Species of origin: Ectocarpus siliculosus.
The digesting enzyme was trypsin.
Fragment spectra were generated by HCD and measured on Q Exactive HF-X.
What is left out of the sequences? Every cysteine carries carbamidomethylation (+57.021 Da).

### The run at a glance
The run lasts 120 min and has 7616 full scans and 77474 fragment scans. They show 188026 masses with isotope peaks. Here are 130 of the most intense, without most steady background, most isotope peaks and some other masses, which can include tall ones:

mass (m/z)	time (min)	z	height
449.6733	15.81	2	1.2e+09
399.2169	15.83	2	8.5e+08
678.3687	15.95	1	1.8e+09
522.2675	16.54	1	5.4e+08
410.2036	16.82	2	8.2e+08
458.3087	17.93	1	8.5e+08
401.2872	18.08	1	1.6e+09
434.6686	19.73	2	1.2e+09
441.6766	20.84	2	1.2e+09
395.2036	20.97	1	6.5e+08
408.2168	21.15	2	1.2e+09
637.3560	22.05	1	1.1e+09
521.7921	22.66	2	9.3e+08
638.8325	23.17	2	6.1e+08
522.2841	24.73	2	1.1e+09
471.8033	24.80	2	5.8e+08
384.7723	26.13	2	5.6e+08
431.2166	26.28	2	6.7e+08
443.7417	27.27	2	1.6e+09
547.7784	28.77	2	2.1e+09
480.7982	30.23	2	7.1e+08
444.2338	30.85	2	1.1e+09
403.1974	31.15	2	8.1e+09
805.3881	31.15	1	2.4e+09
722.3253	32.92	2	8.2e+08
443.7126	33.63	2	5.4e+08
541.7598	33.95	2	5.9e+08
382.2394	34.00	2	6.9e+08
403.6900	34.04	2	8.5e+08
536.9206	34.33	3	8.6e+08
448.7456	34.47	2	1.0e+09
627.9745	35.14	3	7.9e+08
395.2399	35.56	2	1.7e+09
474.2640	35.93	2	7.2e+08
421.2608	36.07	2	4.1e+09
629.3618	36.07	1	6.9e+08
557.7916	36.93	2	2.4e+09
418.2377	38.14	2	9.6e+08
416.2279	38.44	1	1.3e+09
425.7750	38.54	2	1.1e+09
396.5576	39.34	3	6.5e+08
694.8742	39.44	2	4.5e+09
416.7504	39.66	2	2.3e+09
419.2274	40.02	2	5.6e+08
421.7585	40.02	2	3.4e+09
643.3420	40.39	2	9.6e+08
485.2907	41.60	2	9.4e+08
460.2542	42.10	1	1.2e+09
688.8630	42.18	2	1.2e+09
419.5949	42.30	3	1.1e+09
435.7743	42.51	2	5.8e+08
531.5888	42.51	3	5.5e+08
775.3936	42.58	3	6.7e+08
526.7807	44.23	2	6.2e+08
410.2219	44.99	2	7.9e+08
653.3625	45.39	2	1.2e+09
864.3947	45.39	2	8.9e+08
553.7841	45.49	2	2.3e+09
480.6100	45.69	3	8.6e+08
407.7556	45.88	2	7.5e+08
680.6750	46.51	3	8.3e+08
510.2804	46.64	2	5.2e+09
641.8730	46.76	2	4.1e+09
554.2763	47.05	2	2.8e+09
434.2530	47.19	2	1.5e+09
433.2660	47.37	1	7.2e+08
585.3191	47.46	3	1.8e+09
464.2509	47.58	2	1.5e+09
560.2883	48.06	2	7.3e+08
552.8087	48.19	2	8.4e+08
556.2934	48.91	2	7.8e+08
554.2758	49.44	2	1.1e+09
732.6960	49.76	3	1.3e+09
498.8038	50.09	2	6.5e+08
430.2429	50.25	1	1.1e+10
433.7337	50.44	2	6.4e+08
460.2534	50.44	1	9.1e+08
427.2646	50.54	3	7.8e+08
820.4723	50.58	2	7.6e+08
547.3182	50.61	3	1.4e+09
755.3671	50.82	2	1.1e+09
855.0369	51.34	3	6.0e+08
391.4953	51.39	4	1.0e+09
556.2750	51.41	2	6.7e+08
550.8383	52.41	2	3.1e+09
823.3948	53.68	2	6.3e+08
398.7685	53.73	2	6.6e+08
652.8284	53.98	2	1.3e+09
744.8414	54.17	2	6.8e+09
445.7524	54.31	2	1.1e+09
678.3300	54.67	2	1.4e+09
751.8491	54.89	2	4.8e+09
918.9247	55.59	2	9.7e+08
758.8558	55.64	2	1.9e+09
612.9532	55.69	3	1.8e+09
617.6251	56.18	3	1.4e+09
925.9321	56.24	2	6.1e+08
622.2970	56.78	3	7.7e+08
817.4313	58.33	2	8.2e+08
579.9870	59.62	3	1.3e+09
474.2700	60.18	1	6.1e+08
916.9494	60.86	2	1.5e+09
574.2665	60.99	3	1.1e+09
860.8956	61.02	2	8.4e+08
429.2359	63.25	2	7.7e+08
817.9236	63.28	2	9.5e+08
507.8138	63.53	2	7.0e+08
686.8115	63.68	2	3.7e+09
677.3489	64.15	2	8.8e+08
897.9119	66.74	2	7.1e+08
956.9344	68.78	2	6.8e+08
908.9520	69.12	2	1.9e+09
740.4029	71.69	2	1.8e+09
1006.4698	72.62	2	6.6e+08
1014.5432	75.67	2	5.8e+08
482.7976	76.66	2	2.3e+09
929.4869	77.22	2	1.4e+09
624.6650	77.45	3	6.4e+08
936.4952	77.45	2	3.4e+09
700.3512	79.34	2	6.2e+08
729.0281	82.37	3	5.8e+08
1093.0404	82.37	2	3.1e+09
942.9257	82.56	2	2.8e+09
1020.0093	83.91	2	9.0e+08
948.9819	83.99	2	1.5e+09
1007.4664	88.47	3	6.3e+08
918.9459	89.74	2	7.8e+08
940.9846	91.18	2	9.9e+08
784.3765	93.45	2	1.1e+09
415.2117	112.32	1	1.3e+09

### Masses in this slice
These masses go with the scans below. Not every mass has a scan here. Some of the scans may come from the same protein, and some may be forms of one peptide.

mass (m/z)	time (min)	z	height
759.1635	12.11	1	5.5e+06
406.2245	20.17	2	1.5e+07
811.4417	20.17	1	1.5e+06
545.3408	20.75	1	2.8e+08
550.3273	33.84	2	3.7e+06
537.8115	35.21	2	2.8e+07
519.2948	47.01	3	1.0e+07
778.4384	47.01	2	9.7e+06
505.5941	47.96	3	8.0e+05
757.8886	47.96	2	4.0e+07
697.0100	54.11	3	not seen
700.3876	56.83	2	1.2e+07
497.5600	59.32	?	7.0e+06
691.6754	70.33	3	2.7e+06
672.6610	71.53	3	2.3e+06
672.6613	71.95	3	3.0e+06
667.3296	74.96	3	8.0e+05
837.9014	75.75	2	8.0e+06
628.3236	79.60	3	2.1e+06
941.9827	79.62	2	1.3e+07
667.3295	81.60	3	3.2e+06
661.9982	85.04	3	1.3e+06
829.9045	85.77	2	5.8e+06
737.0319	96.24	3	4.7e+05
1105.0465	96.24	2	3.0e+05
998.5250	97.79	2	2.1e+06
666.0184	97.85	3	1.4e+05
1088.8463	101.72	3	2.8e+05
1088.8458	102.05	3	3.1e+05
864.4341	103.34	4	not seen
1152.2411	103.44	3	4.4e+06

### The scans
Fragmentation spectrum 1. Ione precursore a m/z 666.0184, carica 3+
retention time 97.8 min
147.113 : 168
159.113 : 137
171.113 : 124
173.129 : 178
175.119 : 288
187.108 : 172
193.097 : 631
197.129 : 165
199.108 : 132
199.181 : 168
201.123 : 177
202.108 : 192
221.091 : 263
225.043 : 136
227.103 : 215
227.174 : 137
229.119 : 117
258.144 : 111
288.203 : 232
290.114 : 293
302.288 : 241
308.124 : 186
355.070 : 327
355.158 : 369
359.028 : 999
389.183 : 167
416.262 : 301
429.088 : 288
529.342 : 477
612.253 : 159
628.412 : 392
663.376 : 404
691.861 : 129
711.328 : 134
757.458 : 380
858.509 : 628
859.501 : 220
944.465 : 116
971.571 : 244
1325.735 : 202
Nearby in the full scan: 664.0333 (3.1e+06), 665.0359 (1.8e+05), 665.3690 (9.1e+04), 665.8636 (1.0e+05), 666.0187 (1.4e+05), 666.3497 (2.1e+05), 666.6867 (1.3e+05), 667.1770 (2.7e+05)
Assignments: 288.20 is y2 | 416.26 is y3 | 529.34 is y4 | 628.41 is y5 | 757.46 is y6 | 858.51 is y7 | 971.57 is y8 | 1325.74 is y11 | 663.38 is y11^2 | 221.09 is b2 | 308.12 is b3 | 290.11 is b3-18 | 389.18 is b4-18 | 193.10 is a2 | 159.11 is SV-28 internal | 171.11 is TP-28 internal | 187.11 is SV internal | 199.11 is TP internal | 201.12 is EV-28 internal | 227.10 is PE internal | 229.12 is EV internal | 355.16 is PEQ internal
Likeliest peptide: GYSVYTPEQLTEVLQRL
Match probability: 99%
Not ruled out: none close

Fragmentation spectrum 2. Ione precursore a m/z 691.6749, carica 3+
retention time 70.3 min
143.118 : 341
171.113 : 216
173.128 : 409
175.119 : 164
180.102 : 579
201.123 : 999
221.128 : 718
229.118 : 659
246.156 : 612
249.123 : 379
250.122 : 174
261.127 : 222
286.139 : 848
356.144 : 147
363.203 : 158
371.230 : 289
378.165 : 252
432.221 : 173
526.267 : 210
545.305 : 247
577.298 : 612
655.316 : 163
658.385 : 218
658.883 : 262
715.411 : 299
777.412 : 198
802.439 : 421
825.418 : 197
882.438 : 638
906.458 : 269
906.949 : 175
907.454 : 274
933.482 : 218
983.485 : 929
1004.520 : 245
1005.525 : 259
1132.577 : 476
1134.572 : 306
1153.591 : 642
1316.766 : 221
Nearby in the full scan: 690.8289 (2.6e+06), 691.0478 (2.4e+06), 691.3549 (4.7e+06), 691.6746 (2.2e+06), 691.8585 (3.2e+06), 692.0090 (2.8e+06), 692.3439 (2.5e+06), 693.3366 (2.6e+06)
Assignments: 175.12 is y1 | 246.16 is y2 | 432.22 is y4 | 545.31 is y5 | 658.39 is y6 | 715.41 is y7 | 802.44 is y8 | 933.48 is y9 | 1004.52 is y10 | 1132.58 is y12 | 906.95 is y18^2 | 261.13 is b2 | 371.23 is SGLI internal | 907.45 is y18^2+i | 1005.53 is y10+i
Likeliest peptide: IM[Oxidation]EVDSHIGAAMSGLIADAR
Match probability: 99%
Not ruled out: none close

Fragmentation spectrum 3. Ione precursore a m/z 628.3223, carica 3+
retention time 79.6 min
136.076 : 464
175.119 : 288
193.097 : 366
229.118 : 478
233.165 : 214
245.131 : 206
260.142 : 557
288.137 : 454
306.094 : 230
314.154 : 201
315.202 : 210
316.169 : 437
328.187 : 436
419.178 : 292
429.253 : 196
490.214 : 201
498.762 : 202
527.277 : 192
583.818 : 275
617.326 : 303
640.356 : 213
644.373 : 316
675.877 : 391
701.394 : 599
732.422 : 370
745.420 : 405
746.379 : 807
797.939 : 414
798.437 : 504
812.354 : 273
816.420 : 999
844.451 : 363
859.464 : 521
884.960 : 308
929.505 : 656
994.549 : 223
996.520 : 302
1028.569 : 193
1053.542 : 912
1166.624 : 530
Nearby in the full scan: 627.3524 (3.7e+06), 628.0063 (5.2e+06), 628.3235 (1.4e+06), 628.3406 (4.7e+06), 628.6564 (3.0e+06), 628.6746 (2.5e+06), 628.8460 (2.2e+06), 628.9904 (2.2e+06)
Relative to scan 1, the neutral mass is about 113.09 Da lighter. Shifted by that mass: scan 1's y2 to 175.12 (y1 here), y6 to 644.37 (y5 here), y7 to 745.42 (y6 here).
Assignments: 175.12 is y1 | 644.37 is y5 | 745.42 is y6 | 193.10 is a2 | 136.08 is Imm-Y
Likeliest peptide: GYSVYTPEQLTEVLQR
Match probability: 60%
Not ruled out: none close
Probably co-isolated: LDVLDGLENIR, charge 2, m/z 628.85; its peaks: 229.12 is b2 | 328.19 is b3 | 701.39 is y6 | 816.42 is y7 | 929.51 is y8 | 1028.57 is y9

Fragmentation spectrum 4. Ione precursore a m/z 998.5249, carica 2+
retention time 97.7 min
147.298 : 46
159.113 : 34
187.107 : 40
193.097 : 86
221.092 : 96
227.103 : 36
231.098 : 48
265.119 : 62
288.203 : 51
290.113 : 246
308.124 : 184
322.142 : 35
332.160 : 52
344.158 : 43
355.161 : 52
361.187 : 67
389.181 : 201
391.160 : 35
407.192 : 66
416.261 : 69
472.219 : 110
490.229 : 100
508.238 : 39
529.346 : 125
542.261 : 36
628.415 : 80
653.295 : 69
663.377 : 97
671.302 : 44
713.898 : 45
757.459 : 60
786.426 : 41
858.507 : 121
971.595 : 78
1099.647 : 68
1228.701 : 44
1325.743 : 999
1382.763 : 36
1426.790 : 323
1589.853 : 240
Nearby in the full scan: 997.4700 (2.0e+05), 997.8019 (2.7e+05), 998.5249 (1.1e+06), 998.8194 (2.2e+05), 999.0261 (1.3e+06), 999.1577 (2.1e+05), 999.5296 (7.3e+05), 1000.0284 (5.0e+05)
The same neutral mass as scan 1, at another charge and at about the same time. Recurring here: scan 1's y2, y3, y4, y5, y6, y7, y11 and y11^2.
Assignments: 288.20 is y2 | 416.26 is y3 | 529.35 is y4 | 628.42 is y5 | 757.46 is y6 | 858.51 is y7 | 971.60 is y8 | 1099.65 is y9 | 1325.74 is y11 | 663.38 is y11^2 | 1426.79 is y12 | 713.90 is y12^2 | 1589.85 is y13 | 221.09 is b2 | 308.12 is b3 | 407.19 is b4 | 671.30 is b6 | 786.43 is y13-18^2 | 290.11 is b3-18 | 389.18 is b4-18 | 653.30 is b6-18 | 193.10 is a2 | 159.11 is SV-28 internal | 187.11 is SV internal | 227.10 is PE internal | 231.10 is TE internal | 265.12 is YT internal | 355.16 is PEQ internal
Likeliest peptide: GYSVYTPEQLTEVLQRL
Match probability: 99%
Not ruled out: none close

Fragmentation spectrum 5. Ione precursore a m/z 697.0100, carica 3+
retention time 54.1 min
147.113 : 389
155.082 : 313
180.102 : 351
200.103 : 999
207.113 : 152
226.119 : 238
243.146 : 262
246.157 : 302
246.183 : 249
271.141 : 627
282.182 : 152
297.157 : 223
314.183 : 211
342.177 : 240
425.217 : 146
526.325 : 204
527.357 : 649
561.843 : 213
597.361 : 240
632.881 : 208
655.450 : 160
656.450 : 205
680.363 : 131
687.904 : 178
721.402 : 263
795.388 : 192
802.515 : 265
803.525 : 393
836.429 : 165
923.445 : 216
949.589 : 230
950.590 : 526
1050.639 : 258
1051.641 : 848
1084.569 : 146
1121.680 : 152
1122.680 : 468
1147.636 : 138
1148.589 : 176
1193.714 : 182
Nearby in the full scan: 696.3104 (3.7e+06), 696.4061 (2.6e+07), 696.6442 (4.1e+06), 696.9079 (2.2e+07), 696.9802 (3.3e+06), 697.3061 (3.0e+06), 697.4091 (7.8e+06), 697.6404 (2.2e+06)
Assignments: 246.16 is y2 | 1148.59 is y12 | 1084.57 is y12-64 | 923.45 is b8-18
Likeliest peptide: IM[Oxidation]EVDSHIGAAM[Oxidation]SGLIADAR
Match probability: 45%
Not ruled out: none close
Probably co-isolated: GAAAATFFKPALVK, charge 2, m/z 696.41; its peaks: 147.11 is y1 | 200.10 is b3 | 246.18 is y2 | 271.14 is b4 | 342.18 is b5 | 527.36 is y5 | 655.45 is y6 | 802.52 is y7 | 949.59 is y8 | 1050.64 is y9

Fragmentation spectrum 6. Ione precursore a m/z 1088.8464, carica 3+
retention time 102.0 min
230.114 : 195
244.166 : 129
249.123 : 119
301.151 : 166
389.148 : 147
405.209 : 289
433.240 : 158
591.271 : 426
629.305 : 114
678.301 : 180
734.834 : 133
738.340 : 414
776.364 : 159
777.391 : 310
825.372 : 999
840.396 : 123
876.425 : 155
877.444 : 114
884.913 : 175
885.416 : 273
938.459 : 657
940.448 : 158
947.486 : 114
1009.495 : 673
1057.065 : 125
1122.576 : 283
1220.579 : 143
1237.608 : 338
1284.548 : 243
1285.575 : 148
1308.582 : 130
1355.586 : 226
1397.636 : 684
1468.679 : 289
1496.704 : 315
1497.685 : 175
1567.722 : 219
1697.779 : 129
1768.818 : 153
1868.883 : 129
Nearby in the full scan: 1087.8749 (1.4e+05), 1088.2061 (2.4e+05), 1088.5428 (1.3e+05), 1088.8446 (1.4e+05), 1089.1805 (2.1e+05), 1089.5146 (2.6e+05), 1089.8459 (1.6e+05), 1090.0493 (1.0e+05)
Assignments: 405.21 is y5 | 591.27 is y7 | 738.34 is y8 | 825.37 is y9 | 938.46 is y10 | 1009.50 is y11 | 1122.58 is y12 | 1237.61 is y13 | 1397.64 is y14 | 1496.70 is y15 | 249.12 is b2 | 1284.55 is b10 | 1355.59 is b11 | 678.30 is b11^2 | 1468.68 is b12 | 734.83 is b12^2 | 1697.78 is b14 | 1768.82 is b15 | 884.91 is b15^2 | 1220.58 is b21^2 | 776.36 is b13-18^2 | 840.40 is b14-18^2 | 230.11 is TQ internal | 301.15 is TQA internal | 389.15 is CDL internal | 629.31 is PM[Oxidation]RVE internal | 885.42 is b15^2+i
Likeliest peptide: FTYDEPM[Oxidation]RVEALTQAVCDLALSFGEGGGSK
Match probability: 99%
Not ruled out: none close

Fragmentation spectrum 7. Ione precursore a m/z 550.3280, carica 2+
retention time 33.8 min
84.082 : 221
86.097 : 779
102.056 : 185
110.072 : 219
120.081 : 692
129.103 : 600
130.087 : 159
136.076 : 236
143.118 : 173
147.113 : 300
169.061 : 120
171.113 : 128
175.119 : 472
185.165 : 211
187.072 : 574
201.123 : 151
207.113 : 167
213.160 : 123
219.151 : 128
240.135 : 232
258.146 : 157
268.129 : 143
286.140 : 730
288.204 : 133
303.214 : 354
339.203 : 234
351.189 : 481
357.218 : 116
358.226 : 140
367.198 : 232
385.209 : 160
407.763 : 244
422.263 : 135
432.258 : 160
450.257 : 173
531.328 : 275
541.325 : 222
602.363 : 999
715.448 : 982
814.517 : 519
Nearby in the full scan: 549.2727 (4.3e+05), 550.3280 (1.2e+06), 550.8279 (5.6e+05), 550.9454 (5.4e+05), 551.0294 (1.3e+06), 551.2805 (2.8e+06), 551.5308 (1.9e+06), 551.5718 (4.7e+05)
Assignments: 175.12 is y1 | 303.21 is y2 | 432.26 is y3 | 531.33 is y4 | 602.36 is y5 | 715.45 is y6 | 358.23 is y6^2 | 814.52 is y7 | 407.76 is y7^2 | 187.07 is b2 | 286.14 is b3 | 385.21 is b4 | 169.06 is b2-18 | 268.13 is b3-18 | 367.20 is b4-18 | 102.06 is a1 | 258.15 is a3 | 541.33 is prec-18^2 | 143.12 is AV-28 internal | 171.11 is AV internal | 185.17 is VL-28 internal | 213.16 is VL internal | 84.08 is Imm-K-17 | 86.10 is Imm-L/I
Likeliest peptide: EGVVLAVEKR
Match probability: 99%
Not ruled out: none close

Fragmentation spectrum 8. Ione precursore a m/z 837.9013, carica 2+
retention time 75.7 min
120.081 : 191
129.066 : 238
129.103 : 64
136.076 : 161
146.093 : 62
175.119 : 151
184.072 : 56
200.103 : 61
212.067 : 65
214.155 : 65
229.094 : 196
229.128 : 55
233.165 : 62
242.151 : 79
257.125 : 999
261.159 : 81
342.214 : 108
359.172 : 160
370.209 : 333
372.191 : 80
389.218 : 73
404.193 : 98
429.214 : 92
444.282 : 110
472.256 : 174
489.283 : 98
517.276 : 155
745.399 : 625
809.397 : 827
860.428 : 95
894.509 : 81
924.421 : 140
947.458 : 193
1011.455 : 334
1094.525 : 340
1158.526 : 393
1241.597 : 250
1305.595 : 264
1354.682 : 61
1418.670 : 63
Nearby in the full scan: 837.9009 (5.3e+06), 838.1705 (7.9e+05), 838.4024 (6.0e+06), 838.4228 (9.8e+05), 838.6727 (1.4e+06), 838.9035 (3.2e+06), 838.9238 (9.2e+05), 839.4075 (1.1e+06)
Assignments: 175.12 is y1 | 809.40 is y7 | 924.42 is y8 | 1011.46 is y9 | 1158.53 is y10 | 1305.60 is y11 | 1418.67 is y12 | 129.07 is b2 | 257.13 is b3 | 370.21 is b4 | 517.28 is b5 | 745.40 is y7-64 | 860.43 is y8-64 | 947.46 is y9-64 | 1094.53 is y10-64 | 1241.60 is y11-64 | 1354.68 is y12-64 | 229.13 is a3 | 342.21 is a4 | 489.28 is a5 | 200.10 is AQ internal | 214.16 is QL-28 internal | 233.17 is LF-28 internal | 242.15 is QL internal | 261.16 is LF internal | 389.22 is QLF internal | 120.08 is Imm-F
Likeliest peptide: GAQLFFSDPSGM[Oxidation]FVR
Match probability: 99%
Not ruled out: none close

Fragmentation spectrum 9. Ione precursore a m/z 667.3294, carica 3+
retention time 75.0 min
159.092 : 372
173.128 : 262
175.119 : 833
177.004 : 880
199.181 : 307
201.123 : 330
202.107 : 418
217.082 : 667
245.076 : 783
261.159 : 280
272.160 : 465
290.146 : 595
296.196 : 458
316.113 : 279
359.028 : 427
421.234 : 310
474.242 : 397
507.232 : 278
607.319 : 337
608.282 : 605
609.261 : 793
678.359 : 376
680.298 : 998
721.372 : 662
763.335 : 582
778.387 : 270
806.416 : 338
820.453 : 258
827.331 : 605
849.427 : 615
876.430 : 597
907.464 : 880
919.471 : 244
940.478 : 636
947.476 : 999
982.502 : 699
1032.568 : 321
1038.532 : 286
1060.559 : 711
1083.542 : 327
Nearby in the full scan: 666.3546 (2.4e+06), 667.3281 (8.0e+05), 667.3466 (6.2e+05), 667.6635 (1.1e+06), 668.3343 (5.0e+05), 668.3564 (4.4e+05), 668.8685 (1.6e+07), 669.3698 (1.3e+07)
Assignments: 175.12 is y1 | 290.15 is y2 | 609.26 is y5 | 680.30 is y6 | 827.33 is y7 | 876.43 is b8 | 947.48 is b9 | 474.24 is b9^2 | 1060.56 is b10 | 763.34 is y7-64 | 1032.57 is a10
Likeliest peptide: TMSRPFGVALLM[Oxidation]AGFDDR
Match probability: 90%
Not ruled out: none close

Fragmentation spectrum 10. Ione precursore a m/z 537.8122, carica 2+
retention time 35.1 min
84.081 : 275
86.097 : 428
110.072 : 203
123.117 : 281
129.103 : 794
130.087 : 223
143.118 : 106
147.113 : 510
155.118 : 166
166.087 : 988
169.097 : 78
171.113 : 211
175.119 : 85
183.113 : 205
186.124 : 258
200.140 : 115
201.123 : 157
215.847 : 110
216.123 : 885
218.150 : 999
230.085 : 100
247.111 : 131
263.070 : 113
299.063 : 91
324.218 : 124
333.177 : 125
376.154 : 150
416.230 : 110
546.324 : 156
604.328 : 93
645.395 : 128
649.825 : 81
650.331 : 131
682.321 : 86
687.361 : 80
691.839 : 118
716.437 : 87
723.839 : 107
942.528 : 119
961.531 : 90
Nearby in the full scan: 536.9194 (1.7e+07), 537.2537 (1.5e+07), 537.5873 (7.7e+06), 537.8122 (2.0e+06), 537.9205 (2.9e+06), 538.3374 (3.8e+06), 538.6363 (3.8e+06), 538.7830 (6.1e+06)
Assignments: 147.11 is y1 | 546.32 is y5 | 645.40 is y6 | 716.44 is y7 | 961.53 is y10 | 171.11 is b2 | 129.10 is y1-18 | 130.09 is y1-17 | 143.12 is a2 | 84.08 is Imm-K-17 | 86.10 is Imm-L/I
Likeliest peptide: LGSTAVGIQTK
Match probability: 99%
Not ruled out: none close

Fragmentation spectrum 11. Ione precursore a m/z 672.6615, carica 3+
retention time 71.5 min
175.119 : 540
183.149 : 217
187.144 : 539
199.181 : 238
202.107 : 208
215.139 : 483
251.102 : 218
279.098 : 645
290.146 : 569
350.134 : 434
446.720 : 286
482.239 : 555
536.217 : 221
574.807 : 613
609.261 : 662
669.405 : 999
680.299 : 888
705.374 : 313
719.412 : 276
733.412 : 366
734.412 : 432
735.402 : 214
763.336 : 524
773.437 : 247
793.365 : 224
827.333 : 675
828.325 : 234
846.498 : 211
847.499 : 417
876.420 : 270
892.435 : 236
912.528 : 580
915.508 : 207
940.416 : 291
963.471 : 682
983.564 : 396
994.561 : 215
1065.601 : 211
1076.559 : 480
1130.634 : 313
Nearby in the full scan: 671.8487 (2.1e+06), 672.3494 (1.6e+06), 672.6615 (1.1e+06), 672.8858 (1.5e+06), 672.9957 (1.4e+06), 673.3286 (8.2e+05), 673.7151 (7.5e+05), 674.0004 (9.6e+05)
Compared with scan 9, the neutral mass is about 16.00 Da heavier. Recurring here: scan 9's y1, y2, y5, y6 and y7. Moved by the same mass, divided by the ion's charge: that scan's b8 to 892.44, b9 to 963.47, b9^2 to 482.24, b10 to 1076.56.
Assignments: 175.12 is y1 | 290.15 is y2 | 609.26 is y5 | 680.30 is y6 | 827.33 is y7 | 940.42 is y8 | 793.37 is b7 | 892.44 is b8 | 446.72 is b8^2 | 963.47 is b9 | 482.24 is b9^2 | 1076.56 is b10 | 763.34 is y7-64 | 876.42 is y8-64
Likeliest peptide: TM[Oxidation]SRPFGVALLM[Oxidation]AGFDDR
Match probability: 99%
Not ruled out: none close
Probably co-isolated: TLFAGSVPIGLNR, charge 2, m/z 672.89; its peaks: 215.14 is b2 | 669.41 is y6 | 912.53 is y9 | 983.56 is y10 | 1130.63 is y11

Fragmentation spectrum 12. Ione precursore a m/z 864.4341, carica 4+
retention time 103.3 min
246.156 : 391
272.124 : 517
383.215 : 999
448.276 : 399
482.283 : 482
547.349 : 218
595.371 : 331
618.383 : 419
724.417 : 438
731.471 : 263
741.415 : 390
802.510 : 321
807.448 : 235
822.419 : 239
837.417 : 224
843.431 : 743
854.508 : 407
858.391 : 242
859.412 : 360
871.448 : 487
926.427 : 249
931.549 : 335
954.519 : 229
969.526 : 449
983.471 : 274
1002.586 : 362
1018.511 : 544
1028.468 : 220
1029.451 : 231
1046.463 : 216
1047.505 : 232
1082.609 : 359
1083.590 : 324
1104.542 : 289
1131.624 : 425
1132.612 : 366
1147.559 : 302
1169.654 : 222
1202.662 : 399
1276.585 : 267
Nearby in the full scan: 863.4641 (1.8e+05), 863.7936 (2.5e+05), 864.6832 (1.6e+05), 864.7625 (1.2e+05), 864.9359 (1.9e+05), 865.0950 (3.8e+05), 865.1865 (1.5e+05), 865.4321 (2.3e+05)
Assignments: 448.28 is y4 | 547.35 is y5 | 618.38 is y6 | 731.47 is y7 | 802.51 is y8 | 931.55 is y9 | 1002.59 is y10 | 1131.62 is y11 | 1202.66 is y12 | 858.39 is b10 | 1046.46 is b12 | 1028.47 is b12-18 | 1029.45 is b12-17 | 272.12 is AEA internal
Likeliest peptide: AIGSGSEGAQSTLQEGYSDSLTLAEAEALAVSTLK
Match probability: 90%
Not ruled out: none close

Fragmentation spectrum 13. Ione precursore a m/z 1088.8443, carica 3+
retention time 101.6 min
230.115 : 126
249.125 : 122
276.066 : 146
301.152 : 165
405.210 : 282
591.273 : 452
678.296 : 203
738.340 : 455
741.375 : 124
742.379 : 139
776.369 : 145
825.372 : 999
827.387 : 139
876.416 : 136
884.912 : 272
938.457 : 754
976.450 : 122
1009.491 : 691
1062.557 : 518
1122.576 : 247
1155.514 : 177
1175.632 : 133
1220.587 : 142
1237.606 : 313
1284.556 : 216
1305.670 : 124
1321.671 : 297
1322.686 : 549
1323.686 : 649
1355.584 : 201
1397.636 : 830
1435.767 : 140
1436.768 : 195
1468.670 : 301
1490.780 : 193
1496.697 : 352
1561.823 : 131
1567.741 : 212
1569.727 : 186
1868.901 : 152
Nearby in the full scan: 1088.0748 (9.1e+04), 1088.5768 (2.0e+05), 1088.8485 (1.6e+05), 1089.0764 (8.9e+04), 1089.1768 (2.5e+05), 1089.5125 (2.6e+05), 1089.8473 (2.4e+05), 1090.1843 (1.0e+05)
Same precursor as scan 6 and at about the same time. Shared peaks include that scan's y8, y9, y10, y11, y12, y13, y14 and y15.
Assignments: 405.21 is y5 | 591.27 is y7 | 738.34 is y8 | 825.37 is y9 | 938.46 is y10 | 1009.49 is y11 | 1122.58 is y12 | 1237.61 is y13 | 1397.64 is y14 | 1496.70 is y15 | 1567.74 is y16 | 249.13 is b2 | 1155.51 is b9 | 1284.56 is b10 | 1355.58 is b11 | 678.30 is b11^2 | 1468.67 is b12 | 1569.73 is b13 | 884.91 is b15^2 | 1220.59 is b21^2 | 776.37 is b13-18^2 | 230.12 is TQ internal | 276.07 is CD internal | 301.15 is TQA internal
Likeliest peptide: FTYDEPM[Oxidation]RVEALTQAVCDLALSFGEGGGSK
Match probability: 99%
Not ruled out: none close

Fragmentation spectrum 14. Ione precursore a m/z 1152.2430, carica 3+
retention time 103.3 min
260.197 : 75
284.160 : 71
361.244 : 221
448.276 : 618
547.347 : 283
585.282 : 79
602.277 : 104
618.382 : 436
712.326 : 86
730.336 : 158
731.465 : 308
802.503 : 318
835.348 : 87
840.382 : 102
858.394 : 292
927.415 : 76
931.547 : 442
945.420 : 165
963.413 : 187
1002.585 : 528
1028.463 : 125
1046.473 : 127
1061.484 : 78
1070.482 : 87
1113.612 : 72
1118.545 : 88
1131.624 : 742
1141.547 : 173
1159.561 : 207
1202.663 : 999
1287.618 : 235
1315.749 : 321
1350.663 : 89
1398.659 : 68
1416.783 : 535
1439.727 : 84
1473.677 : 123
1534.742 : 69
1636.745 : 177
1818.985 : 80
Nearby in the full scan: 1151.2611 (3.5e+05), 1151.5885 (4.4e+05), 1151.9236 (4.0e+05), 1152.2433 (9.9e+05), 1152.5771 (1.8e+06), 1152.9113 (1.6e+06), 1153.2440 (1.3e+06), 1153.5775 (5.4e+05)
The same neutral mass as scan 12, at another charge and at about the same time. Shared peaks include scan 12's y5, y6, y7, y8, y9, y10, y11 and y12.
Assignments: 260.20 is y2 | 361.24 is y3 | 448.28 is y4 | 547.35 is y5 | 618.38 is y6 | 731.47 is y7 | 802.50 is y8 | 931.55 is y9 | 1002.59 is y10 | 1131.62 is y11 | 1202.66 is y12 | 1315.75 is y13 | 1416.78 is y14 | 602.28 is b7 | 730.34 is b9 | 858.39 is b10 | 945.42 is b11 | 1046.47 is b12 | 1159.56 is b13 | 1287.62 is b14 | 1473.68 is b16 | 1636.75 is b17 | 1113.61 is y11-18 | 712.33 is b9-18 | 840.38 is b10-18 | 927.42 is b11-18 | 1028.46 is b12-18 | 1141.55 is b13-18 | 1398.66 is b15-18
Likeliest peptide: AIGSGSEGAQSTLQEGYSDSLTLAEAEALAVSTLK
Match probability: 99%
Not ruled out: none close

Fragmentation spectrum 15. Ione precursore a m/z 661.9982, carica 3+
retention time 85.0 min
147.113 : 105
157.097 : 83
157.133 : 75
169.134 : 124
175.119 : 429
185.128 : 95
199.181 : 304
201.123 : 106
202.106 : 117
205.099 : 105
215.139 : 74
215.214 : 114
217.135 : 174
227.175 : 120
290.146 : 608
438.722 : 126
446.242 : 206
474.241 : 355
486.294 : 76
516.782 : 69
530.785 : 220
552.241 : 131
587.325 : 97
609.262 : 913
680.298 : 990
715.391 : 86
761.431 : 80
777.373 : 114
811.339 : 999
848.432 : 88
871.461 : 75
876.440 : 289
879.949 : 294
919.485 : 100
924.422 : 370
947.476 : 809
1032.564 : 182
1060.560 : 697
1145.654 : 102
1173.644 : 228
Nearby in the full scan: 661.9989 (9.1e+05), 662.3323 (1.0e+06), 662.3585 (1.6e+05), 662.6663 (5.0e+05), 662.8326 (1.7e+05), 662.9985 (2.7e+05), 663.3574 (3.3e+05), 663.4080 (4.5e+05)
Against scan 9, this peptide measures about 15.99 Da lighter. Shared peaks include that scan's b8, b9, b9^2, b10, y1, y2, y5 and y6. Moved by the same mass: that scan's y7 to 811.34.
Assignments: 175.12 is y1 | 290.15 is y2 | 552.24 is y4 | 609.26 is y5 | 680.30 is y6 | 811.34 is y7 | 924.42 is y8 | 777.37 is b7 | 876.44 is b8 | 438.72 is b8^2 | 947.48 is b9 | 474.24 is b9^2 | 1060.56 is b10 | 530.79 is b10^2 | 1173.64 is b11 | 587.33 is b11^2 | 205.10 is a2 | 919.49 is a9 | 1032.56 is a10 | 1145.65 is a11 | 157.10 is GV internal | 157.13 is AL-28 internal | 185.13 is AL internal | 199.18 is LL-28 internal | 227.18 is LL internal
Likeliest peptide: TMSRPFGVALLMAGFDDR
Match probability: 99%
Not ruled out: none close

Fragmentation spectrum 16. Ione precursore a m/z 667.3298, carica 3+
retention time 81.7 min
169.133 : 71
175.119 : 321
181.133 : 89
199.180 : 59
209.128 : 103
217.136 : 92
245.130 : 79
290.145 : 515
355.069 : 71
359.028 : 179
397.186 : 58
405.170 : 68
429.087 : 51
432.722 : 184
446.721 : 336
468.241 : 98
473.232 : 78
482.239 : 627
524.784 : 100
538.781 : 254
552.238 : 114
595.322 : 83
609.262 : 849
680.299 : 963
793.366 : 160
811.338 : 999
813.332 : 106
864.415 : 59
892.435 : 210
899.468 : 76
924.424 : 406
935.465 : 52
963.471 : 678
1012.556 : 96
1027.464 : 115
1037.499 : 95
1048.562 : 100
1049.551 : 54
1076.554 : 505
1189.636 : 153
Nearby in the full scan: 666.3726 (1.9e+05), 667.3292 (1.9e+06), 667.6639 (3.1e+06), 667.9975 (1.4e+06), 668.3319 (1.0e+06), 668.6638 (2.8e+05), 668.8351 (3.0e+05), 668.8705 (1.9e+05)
The same precursor as scan 9, but 7 min later. A modification may sit on another residue here, which would move the fragments between the two sites. Shared peaks include scan 9's y1, y2, y5 and y6.
Assignments: 175.12 is y1 | 290.15 is y2 | 405.17 is y3 | 552.24 is y4 | 609.26 is y5 | 680.30 is y6 | 811.34 is y7 | 924.42 is y8 | 1037.50 is y9 | 793.37 is b7 | 397.19 is b7^2 | 892.44 is b8 | 446.72 is b8^2 | 963.47 is b9 | 482.24 is b9^2 | 1076.55 is b10 | 538.78 is b10^2 | 1189.64 is b11 | 595.32 is b11^2 | 899.47 is b9-64 | 473.23 is b9-18^2 | 1012.56 is b10-64 | 1048.56 is a10 | 245.13 is PF internal
Likeliest peptide: TM[Oxidation]SRPFGVALLMAGFDDR
Match probability: 99%
Not ruled out: none close

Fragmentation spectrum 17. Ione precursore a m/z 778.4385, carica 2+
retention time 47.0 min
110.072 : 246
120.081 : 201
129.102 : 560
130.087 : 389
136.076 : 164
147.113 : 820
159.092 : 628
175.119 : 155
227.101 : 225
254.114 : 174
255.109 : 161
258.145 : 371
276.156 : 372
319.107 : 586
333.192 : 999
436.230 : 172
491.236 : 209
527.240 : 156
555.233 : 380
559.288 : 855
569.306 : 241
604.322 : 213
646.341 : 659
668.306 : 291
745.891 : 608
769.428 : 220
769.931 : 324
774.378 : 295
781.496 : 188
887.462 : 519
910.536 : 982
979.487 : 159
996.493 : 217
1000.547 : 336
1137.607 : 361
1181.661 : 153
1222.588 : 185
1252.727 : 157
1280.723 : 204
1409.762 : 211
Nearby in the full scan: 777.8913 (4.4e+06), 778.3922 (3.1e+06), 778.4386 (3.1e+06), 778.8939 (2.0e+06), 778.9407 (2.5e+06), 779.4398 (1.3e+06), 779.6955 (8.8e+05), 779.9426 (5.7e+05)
Assignments: 147.11 is y1 | 276.16 is y2 | 646.34 is y6 | 781.50 is b7 | 910.54 is b8 | 1181.66 is b11 | 1280.72 is b12 | 1409.76 is b13 | 129.10 is y1-18 | 130.09 is y1-17 | 258.15 is y2-18 | 1252.73 is a12 | 769.43 is prec-18^2 | 769.93 is prec-17^2
Likeliest peptide: RLTSPLLEPSSVEK
Match probability: 90%
Not ruled out: none close
Probably co-isolated: GNM[Oxidation]VHILSQPEWK, charge 2, m/z 777.89; its peaks: 319.11 is b3 | 333.19 is y2 | 555.23 is b5 | 559.29 is y4 | 774.38 is y6 | 887.46 is y7 | 996.49 is b9 | 1000.55 is y8 | 1137.61 is y9 | 1222.59 is b11

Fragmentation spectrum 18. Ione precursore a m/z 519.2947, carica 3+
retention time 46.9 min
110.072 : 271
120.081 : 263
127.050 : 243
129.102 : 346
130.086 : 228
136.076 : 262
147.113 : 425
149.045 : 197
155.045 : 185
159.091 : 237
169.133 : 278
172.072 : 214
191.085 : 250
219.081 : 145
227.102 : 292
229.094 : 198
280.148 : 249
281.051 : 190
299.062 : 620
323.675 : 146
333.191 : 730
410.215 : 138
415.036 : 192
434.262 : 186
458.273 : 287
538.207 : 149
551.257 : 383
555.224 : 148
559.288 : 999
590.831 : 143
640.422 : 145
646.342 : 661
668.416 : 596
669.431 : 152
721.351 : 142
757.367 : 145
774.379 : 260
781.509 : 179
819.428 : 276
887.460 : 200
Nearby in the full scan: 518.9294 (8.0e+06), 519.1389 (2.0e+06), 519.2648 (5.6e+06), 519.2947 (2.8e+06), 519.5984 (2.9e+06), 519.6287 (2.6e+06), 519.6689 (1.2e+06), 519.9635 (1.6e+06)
Assignments: 147.11 is y1 | 646.34 is y6 | 323.68 is y6^2 | 458.27 is b4 | 668.42 is b6 | 129.10 is y1-18 | 130.09 is y1-17 | 757.37 is y7-18
Likeliest peptide: RLTSPLLEPSSVEK
Match probability: 90%
Not ruled out: none close

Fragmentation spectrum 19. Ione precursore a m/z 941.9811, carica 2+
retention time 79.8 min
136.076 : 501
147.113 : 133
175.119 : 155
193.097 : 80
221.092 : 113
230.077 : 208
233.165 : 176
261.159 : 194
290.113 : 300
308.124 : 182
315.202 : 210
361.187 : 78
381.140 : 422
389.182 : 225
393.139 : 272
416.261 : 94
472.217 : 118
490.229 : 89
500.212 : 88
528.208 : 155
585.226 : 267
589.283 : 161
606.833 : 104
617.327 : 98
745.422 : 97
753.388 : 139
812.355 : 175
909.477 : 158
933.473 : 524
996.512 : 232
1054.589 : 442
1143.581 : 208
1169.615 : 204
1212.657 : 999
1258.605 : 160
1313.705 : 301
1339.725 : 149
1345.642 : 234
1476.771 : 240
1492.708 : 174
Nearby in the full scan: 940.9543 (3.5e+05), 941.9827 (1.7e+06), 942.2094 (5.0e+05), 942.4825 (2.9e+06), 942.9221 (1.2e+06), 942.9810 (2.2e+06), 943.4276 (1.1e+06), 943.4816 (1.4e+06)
Compared with scan 1, this peptide measures about 113.09 Da lighter. The peaks in common include scan 1's b2 and b3. Shifted by that mass, divided by the ion's charge: scan 1's y2 to 175.12 (y1 here), y4 to 416.26 (y3 here), y7 to 745.42 (y6 here), y11 to 1212.66 (y10 here), y11^2 to 606.83 (y10^2 here).
Assignments: 175.12 is y1 | 416.26 is y3 | 745.42 is y6 | 1212.66 is y10 | 606.83 is y10^2 | 1313.71 is y11 | 1476.77 is y12 | 221.09 is b2 | 308.12 is b3 | 290.11 is b3-18 | 389.18 is b4-18 | 193.10 is a2 | 933.47 is prec-17^2 | 136.08 is Imm-Y
Likeliest peptide: GYSVYTPEQLTEVLQR
Match probability: 99%
Not ruled out: none close
Probably co-isolated: QPGDFGLDPLNLTSNPAK, charge 2, m/z 942.48; its peaks: 147.11 is y1 | 315.20 is y3 | 617.33 is y6 | 1054.59 is y10 | 1169.62 is y11 | 1339.73 is y13

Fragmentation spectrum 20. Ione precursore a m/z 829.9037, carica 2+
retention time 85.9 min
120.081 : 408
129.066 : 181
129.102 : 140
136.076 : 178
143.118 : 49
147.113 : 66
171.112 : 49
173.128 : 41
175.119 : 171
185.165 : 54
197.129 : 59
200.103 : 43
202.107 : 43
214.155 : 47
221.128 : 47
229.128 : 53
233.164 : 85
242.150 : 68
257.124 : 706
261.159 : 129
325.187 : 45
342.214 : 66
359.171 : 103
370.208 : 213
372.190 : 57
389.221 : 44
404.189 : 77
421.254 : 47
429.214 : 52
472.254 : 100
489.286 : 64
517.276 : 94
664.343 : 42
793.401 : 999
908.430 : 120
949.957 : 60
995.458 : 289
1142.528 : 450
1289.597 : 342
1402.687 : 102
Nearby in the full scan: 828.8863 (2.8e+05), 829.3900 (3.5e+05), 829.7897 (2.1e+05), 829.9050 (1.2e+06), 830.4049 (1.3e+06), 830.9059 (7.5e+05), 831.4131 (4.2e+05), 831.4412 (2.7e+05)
Against scan 8, this peptide measures about 16.00 Da lighter. The peaks in common include that scan's b2, b3, b4, b5 and y1. Moved by the same mass: scan 8's y7 to 793.40, y8 to 908.43, y9 to 995.46, y10 to 1142.53, y11 to 1289.60.
Assignments: 175.12 is y1 | 421.25 is y3 | 793.40 is y7 | 908.43 is y8 | 995.46 is y9 | 1142.53 is y10 | 1289.60 is y11 | 1402.69 is y12 | 129.07 is b2 | 257.12 is b3 | 370.21 is b4 | 517.28 is b5 | 664.34 is b6 | 229.13 is a3 | 342.21 is a4 | 200.10 is AQ internal | 214.16 is QL-28 internal | 233.16 is LF-28 internal | 242.15 is QL internal | 261.16 is LF internal | 389.22 is QLF internal | 120.08 is Imm-F
Likeliest peptide: GAQLFFSDPSGMFVR
Match probability: 99%
Not ruled out: none close

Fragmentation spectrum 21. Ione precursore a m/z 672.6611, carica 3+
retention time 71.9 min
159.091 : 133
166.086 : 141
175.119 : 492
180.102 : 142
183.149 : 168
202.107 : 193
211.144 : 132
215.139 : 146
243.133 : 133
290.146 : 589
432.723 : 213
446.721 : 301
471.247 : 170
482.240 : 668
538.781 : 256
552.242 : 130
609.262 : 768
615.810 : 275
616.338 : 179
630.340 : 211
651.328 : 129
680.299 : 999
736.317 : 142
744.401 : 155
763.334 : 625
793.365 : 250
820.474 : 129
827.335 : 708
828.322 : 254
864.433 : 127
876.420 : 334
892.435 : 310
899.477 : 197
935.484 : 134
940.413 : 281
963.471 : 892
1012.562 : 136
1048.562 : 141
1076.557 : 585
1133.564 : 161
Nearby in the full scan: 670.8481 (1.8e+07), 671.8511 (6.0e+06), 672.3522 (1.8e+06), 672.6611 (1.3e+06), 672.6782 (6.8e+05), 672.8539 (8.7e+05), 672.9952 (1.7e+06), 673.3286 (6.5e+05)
The same precursor as scan 11 and at about the same time. The peaks in common include that scan's b9^2, b10, y1, y2, y5, y6, y7 and y8.
Assignments: 175.12 is y1 | 290.15 is y2 | 552.24 is y4 | 609.26 is y5 | 680.30 is y6 | 827.34 is y7 | 940.41 is y8 | 793.37 is b7 | 892.44 is b8 | 446.72 is b8^2 | 963.47 is b9 | 482.24 is b9^2 | 1076.56 is b10 | 538.78 is b10^2 | 763.33 is y7-64 | 876.42 is y8-64 | 899.48 is b9-64 | 1012.56 is b10-64 | 1048.56 is a10 | 651.33 is prec-64^3
Likeliest peptide: TM[Oxidation]SRPFGVALLM[Oxidation]AGFDDR
Match probability: 99%
Not ruled out: none close

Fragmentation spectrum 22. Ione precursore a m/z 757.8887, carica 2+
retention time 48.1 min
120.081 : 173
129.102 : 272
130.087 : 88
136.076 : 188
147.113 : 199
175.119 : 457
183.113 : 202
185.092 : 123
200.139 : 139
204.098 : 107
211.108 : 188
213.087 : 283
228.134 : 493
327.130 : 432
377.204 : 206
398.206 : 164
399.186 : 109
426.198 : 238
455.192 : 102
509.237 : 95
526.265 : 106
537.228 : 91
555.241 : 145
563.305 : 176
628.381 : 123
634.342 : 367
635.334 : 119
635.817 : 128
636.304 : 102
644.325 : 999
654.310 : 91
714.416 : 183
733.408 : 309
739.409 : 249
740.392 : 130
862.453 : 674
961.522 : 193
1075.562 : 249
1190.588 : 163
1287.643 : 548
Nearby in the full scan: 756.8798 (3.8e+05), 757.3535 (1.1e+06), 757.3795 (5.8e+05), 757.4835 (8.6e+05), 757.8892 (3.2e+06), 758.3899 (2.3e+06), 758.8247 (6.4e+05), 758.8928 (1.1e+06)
Assignments: 147.11 is y1 | 377.20 is y3 | 563.31 is y5 | 634.34 is y6 | 733.41 is y7 | 862.45 is y8 | 961.52 is y9 | 1075.56 is y10 | 1190.59 is y11 | 1287.64 is y12 | 644.33 is y12^2 | 228.13 is b2 | 129.10 is y1-18 | 130.09 is y1-17 | 635.82 is y12-17^2 | 211.11 is b2-17 | 537.23 is b5-17 | 636.30 is b6-17 | 200.14 is a2 | 185.09 is PD-28 internal | 213.09 is PD internal | 327.13 is NPD internal | 426.20 is PDNV internal | 555.24 is PDNVE internal | 654.31 is PDNVEV internal
Likeliest peptide: INPDNVEVASVTEK
Match probability: 99%
Not ruled out: none close

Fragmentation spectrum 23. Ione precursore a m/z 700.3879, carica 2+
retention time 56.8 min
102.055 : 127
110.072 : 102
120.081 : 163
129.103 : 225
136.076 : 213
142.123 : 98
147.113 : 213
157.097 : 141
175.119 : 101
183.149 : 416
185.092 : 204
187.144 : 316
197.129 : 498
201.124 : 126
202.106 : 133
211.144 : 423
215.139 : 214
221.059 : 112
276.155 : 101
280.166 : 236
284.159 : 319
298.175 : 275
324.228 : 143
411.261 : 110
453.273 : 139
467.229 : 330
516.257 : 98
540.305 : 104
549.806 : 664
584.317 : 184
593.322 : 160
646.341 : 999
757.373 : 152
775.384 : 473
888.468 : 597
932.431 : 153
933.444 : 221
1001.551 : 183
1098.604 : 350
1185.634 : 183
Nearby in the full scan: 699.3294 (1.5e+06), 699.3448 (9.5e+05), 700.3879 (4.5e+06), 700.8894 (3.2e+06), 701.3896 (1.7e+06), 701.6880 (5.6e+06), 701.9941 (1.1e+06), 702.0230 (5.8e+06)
Against scan 17, the neutral mass is about 156.10 Da lighter. Shared peaks include that scan's y1, y2 and y6.
Assignments: 147.11 is y1 | 276.16 is y2 | 646.34 is y6 | 775.38 is y7 | 888.47 is y8 | 1001.55 is y9 | 1098.60 is y10 | 549.81 is y10^2 | 1185.63 is y11 | 593.32 is y11^2 | 215.14 is b2 | 129.10 is y1-18 | 757.37 is y7-18 | 584.32 is y11-18^2 | 197.13 is b2-18 | 284.16 is b3-18 | 187.14 is a2 | 157.10 is SP-28 internal | 183.15 is PL-28 internal | 185.09 is SP internal | 211.14 is PL internal | 280.17 is SPL-18 internal | 298.18 is SPL internal | 324.23 is PLL internal | 411.26 is SPLL internal | 453.27 is PLLE internal | 102.06 is Imm-E
Likeliest peptide: LTSPLLEPSSVEK
Match probability: 99%
Not ruled out: none close

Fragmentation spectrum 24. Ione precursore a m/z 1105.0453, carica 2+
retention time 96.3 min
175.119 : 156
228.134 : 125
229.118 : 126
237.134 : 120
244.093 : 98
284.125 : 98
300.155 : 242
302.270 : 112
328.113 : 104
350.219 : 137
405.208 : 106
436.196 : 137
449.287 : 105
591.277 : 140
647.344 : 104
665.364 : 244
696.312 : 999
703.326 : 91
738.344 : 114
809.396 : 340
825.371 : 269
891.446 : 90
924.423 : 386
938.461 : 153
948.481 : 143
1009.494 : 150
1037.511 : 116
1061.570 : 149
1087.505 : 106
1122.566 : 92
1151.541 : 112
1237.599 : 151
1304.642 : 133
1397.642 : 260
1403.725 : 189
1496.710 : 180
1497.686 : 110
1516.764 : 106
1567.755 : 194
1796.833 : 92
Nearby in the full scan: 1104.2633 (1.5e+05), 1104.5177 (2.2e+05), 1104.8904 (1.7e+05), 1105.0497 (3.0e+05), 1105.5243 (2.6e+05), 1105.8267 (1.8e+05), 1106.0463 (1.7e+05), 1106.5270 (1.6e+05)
Relative to scan 13, this peptide measures about 1055.44 Da lighter. Shared peaks include scan 13's y9, y10, y11, y12, y13, y14, y15 and y16. Shifted by that mass: that scan's b10 to 229.12 (b2 here), b11 to 300.16 (b3 here).
Assignments: 405.21 is y5 | 591.28 is y7 | 738.34 is y8 | 825.37 is y9 | 938.46 is y10 | 1009.49 is y11 | 1122.57 is y12 | 1237.60 is y13 | 1397.64 is y14 | 1496.71 is y15 | 1567.76 is y16 | 1796.83 is y18 | 229.12 is b2 | 300.16 is b3 | 1087.51 is b10 | 244.09 is GEG internal
Likeliest peptide: VEALTQAVCDLALSFGEGGGSK
Match probability: 99%
Not ruled out: none close

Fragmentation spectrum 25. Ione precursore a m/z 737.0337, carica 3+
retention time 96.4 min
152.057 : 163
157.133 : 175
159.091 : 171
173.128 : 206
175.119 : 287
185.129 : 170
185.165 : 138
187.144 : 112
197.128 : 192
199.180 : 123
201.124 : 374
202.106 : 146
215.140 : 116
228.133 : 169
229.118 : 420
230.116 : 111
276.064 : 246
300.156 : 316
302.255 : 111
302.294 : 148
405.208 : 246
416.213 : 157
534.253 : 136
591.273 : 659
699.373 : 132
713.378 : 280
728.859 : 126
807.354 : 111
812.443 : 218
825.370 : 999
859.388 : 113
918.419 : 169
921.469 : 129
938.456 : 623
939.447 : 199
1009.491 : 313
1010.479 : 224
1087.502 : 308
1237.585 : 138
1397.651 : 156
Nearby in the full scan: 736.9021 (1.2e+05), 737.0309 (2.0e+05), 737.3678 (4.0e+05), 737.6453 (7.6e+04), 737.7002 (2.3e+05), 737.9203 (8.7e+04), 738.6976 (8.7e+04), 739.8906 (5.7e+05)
Same neutral mass as scan 24, in a different charge state and at about the same time. Shared peaks include that scan's b10, y5, y7, y9, y10, y11, y13 and y14.
Assignments: 405.21 is y5 | 534.25 is y6 | 591.27 is y7 | 825.37 is y9 | 938.46 is y10 | 1009.49 is y11 | 1237.59 is y13 | 1397.65 is y14 | 229.12 is b2 | 300.16 is b3 | 713.38 is b7 | 812.44 is b8 | 1087.50 is b10 | 807.35 is y9-18 | 201.12 is a2 | 157.13 is AL-28 internal | 185.13 is AL internal | 187.14 is LT-28 internal | 197.13 is LT-18 internal | 215.14 is LT internal | 276.06 is CD internal
Likeliest peptide: VEALTQAVCDLALSFGEGGGSK
Match probability: 99%
Not ruled out: none close

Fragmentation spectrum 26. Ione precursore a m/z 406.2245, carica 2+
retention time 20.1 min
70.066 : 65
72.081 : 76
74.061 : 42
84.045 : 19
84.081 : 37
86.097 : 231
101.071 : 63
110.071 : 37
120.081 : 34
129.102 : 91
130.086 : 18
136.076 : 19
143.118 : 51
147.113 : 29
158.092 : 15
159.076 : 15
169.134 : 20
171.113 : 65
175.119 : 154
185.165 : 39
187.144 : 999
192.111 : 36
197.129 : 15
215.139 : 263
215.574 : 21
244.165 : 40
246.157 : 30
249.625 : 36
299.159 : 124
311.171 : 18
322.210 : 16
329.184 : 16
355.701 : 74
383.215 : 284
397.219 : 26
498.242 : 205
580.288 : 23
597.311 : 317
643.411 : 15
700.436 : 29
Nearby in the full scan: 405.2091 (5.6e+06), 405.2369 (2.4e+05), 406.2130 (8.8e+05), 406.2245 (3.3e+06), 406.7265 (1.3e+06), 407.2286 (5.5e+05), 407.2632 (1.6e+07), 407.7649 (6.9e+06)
Assignments: 175.12 is y1 | 246.16 is y2 | 383.22 is y3 | 498.24 is y4 | 249.63 is y4^2 | 597.31 is y5 | 299.16 is y5^2 | 355.70 is y6^2 | 215.14 is b2 | 158.09 is y1-17 | 580.29 is y5-17 | 197.13 is b2-18 | 74.06 is a1 | 187.14 is a2 | 397.22 is prec-18^2 | 72.08 is Imm-V | 86.10 is Imm-L/I | 110.07 is Imm-H
Likeliest peptide: TLVDHAR
Match probability: 99%
Not ruled out: none close

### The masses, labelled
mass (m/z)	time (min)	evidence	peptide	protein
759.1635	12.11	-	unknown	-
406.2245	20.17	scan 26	TLVDHAR	Proteasome subunit alpha type (D7G614)
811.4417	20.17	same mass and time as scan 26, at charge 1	TLVDHAR	Proteasome subunit alpha type (D7G614)
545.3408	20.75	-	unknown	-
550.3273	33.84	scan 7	EGVVLAVEKR	Proteasome subunit alpha type (D7G614)
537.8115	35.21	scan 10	LGSTAVGIQTK	Proteasome subunit alpha type (D7G614)
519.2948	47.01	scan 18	RLTSPLLEPSSVEK	Proteasome subunit alpha type (D7G614)
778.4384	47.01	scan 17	RLTSPLLEPSSVEK	Proteasome subunit alpha type (D7G614)
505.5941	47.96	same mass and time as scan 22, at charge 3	INPDNVEVASVTEK	Proteasome subunit alpha type (D7G614)
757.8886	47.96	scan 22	INPDNVEVASVTEK	Proteasome subunit alpha type (D7G614)
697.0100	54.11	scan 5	IM[Oxidation]EVDSHIGAAM[Oxidation]SGLIADAR (only a guess)	Proteasome subunit alpha type (D7G614), if the peptide is right
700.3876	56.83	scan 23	LTSPLLEPSSVEK	Proteasome subunit alpha type (D7G614)
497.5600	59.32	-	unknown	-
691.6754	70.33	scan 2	IM[Oxidation]EVDSHIGAAMSGLIADAR	Proteasome subunit alpha type (D7G614)
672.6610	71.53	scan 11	TM[Oxidation]SRPFGVALLM[Oxidation]AGFDDR	Proteasome subunit alpha type (D7G614)
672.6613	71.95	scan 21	TM[Oxidation]SRPFGVALLM[Oxidation]AGFDDR	Proteasome subunit alpha type (D7G614)
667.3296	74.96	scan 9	TMSRPFGVALLM[Oxidation]AGFDDR	Proteasome subunit alpha type (D7G614)
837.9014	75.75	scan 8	GAQLFFSDPSGM[Oxidation]FVR	Proteasome subunit alpha type (D7G614)
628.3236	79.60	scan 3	GYSVYTPEQLTEVLQR (uncertain)	Proteasome subunit alpha type (D7G614), if the peptide is right
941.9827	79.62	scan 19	GYSVYTPEQLTEVLQR	Proteasome subunit alpha type (D7G614)
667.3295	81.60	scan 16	TM[Oxidation]SRPFGVALLMAGFDDR	Proteasome subunit alpha type (D7G614)
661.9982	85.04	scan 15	TMSRPFGVALLMAGFDDR	Proteasome subunit alpha type (D7G614)
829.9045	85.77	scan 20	GAQLFFSDPSGMFVR	Proteasome subunit alpha type (D7G614)
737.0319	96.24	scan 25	VEALTQAVCDLALSFGEGGGSK	Proteasome subunit alpha type (D7G614)
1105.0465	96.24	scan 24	VEALTQAVCDLALSFGEGGGSK	Proteasome subunit alpha type (D7G614)
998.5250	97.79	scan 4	GYSVYTPEQLTEVLQRL	Proteasome subunit alpha type (D7G614)
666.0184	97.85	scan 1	GYSVYTPEQLTEVLQRL	Proteasome subunit alpha type (D7G614)
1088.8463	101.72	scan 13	FTYDEPM[Oxidation]RVEALTQAVCDLALSFGEGGGSK	Proteasome subunit alpha type (D7G614)
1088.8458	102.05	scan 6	FTYDEPM[Oxidation]RVEALTQAVCDLALSFGEGGGSK	Proteasome subunit alpha type (D7G614)
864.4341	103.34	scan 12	AIGSGSEGAQSTLQEGYSDSLTLAEAEALAVSTLK	Proteasome subunit alpha type (D7G614)
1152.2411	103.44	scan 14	AIGSGSEGAQSTLQEGYSDSLTLAEAEALAVSTLK	Proteasome subunit alpha type (D7G614)

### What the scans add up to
- Scans 1, 2, 4, 6, 7, 8, 9, 10, 11, 12, 13, 14, 15, 16, 17, 18, 19, 20, 21, 22, 23, 24, 25 and 26: 14 peptides of Proteasome subunit alpha type (Esi_0071_0020, D7G614). These scans cover residues 33-93, 101-163, 168-202 and 209-239 of its 239 residues. Scans 3 and 5 may belong here too.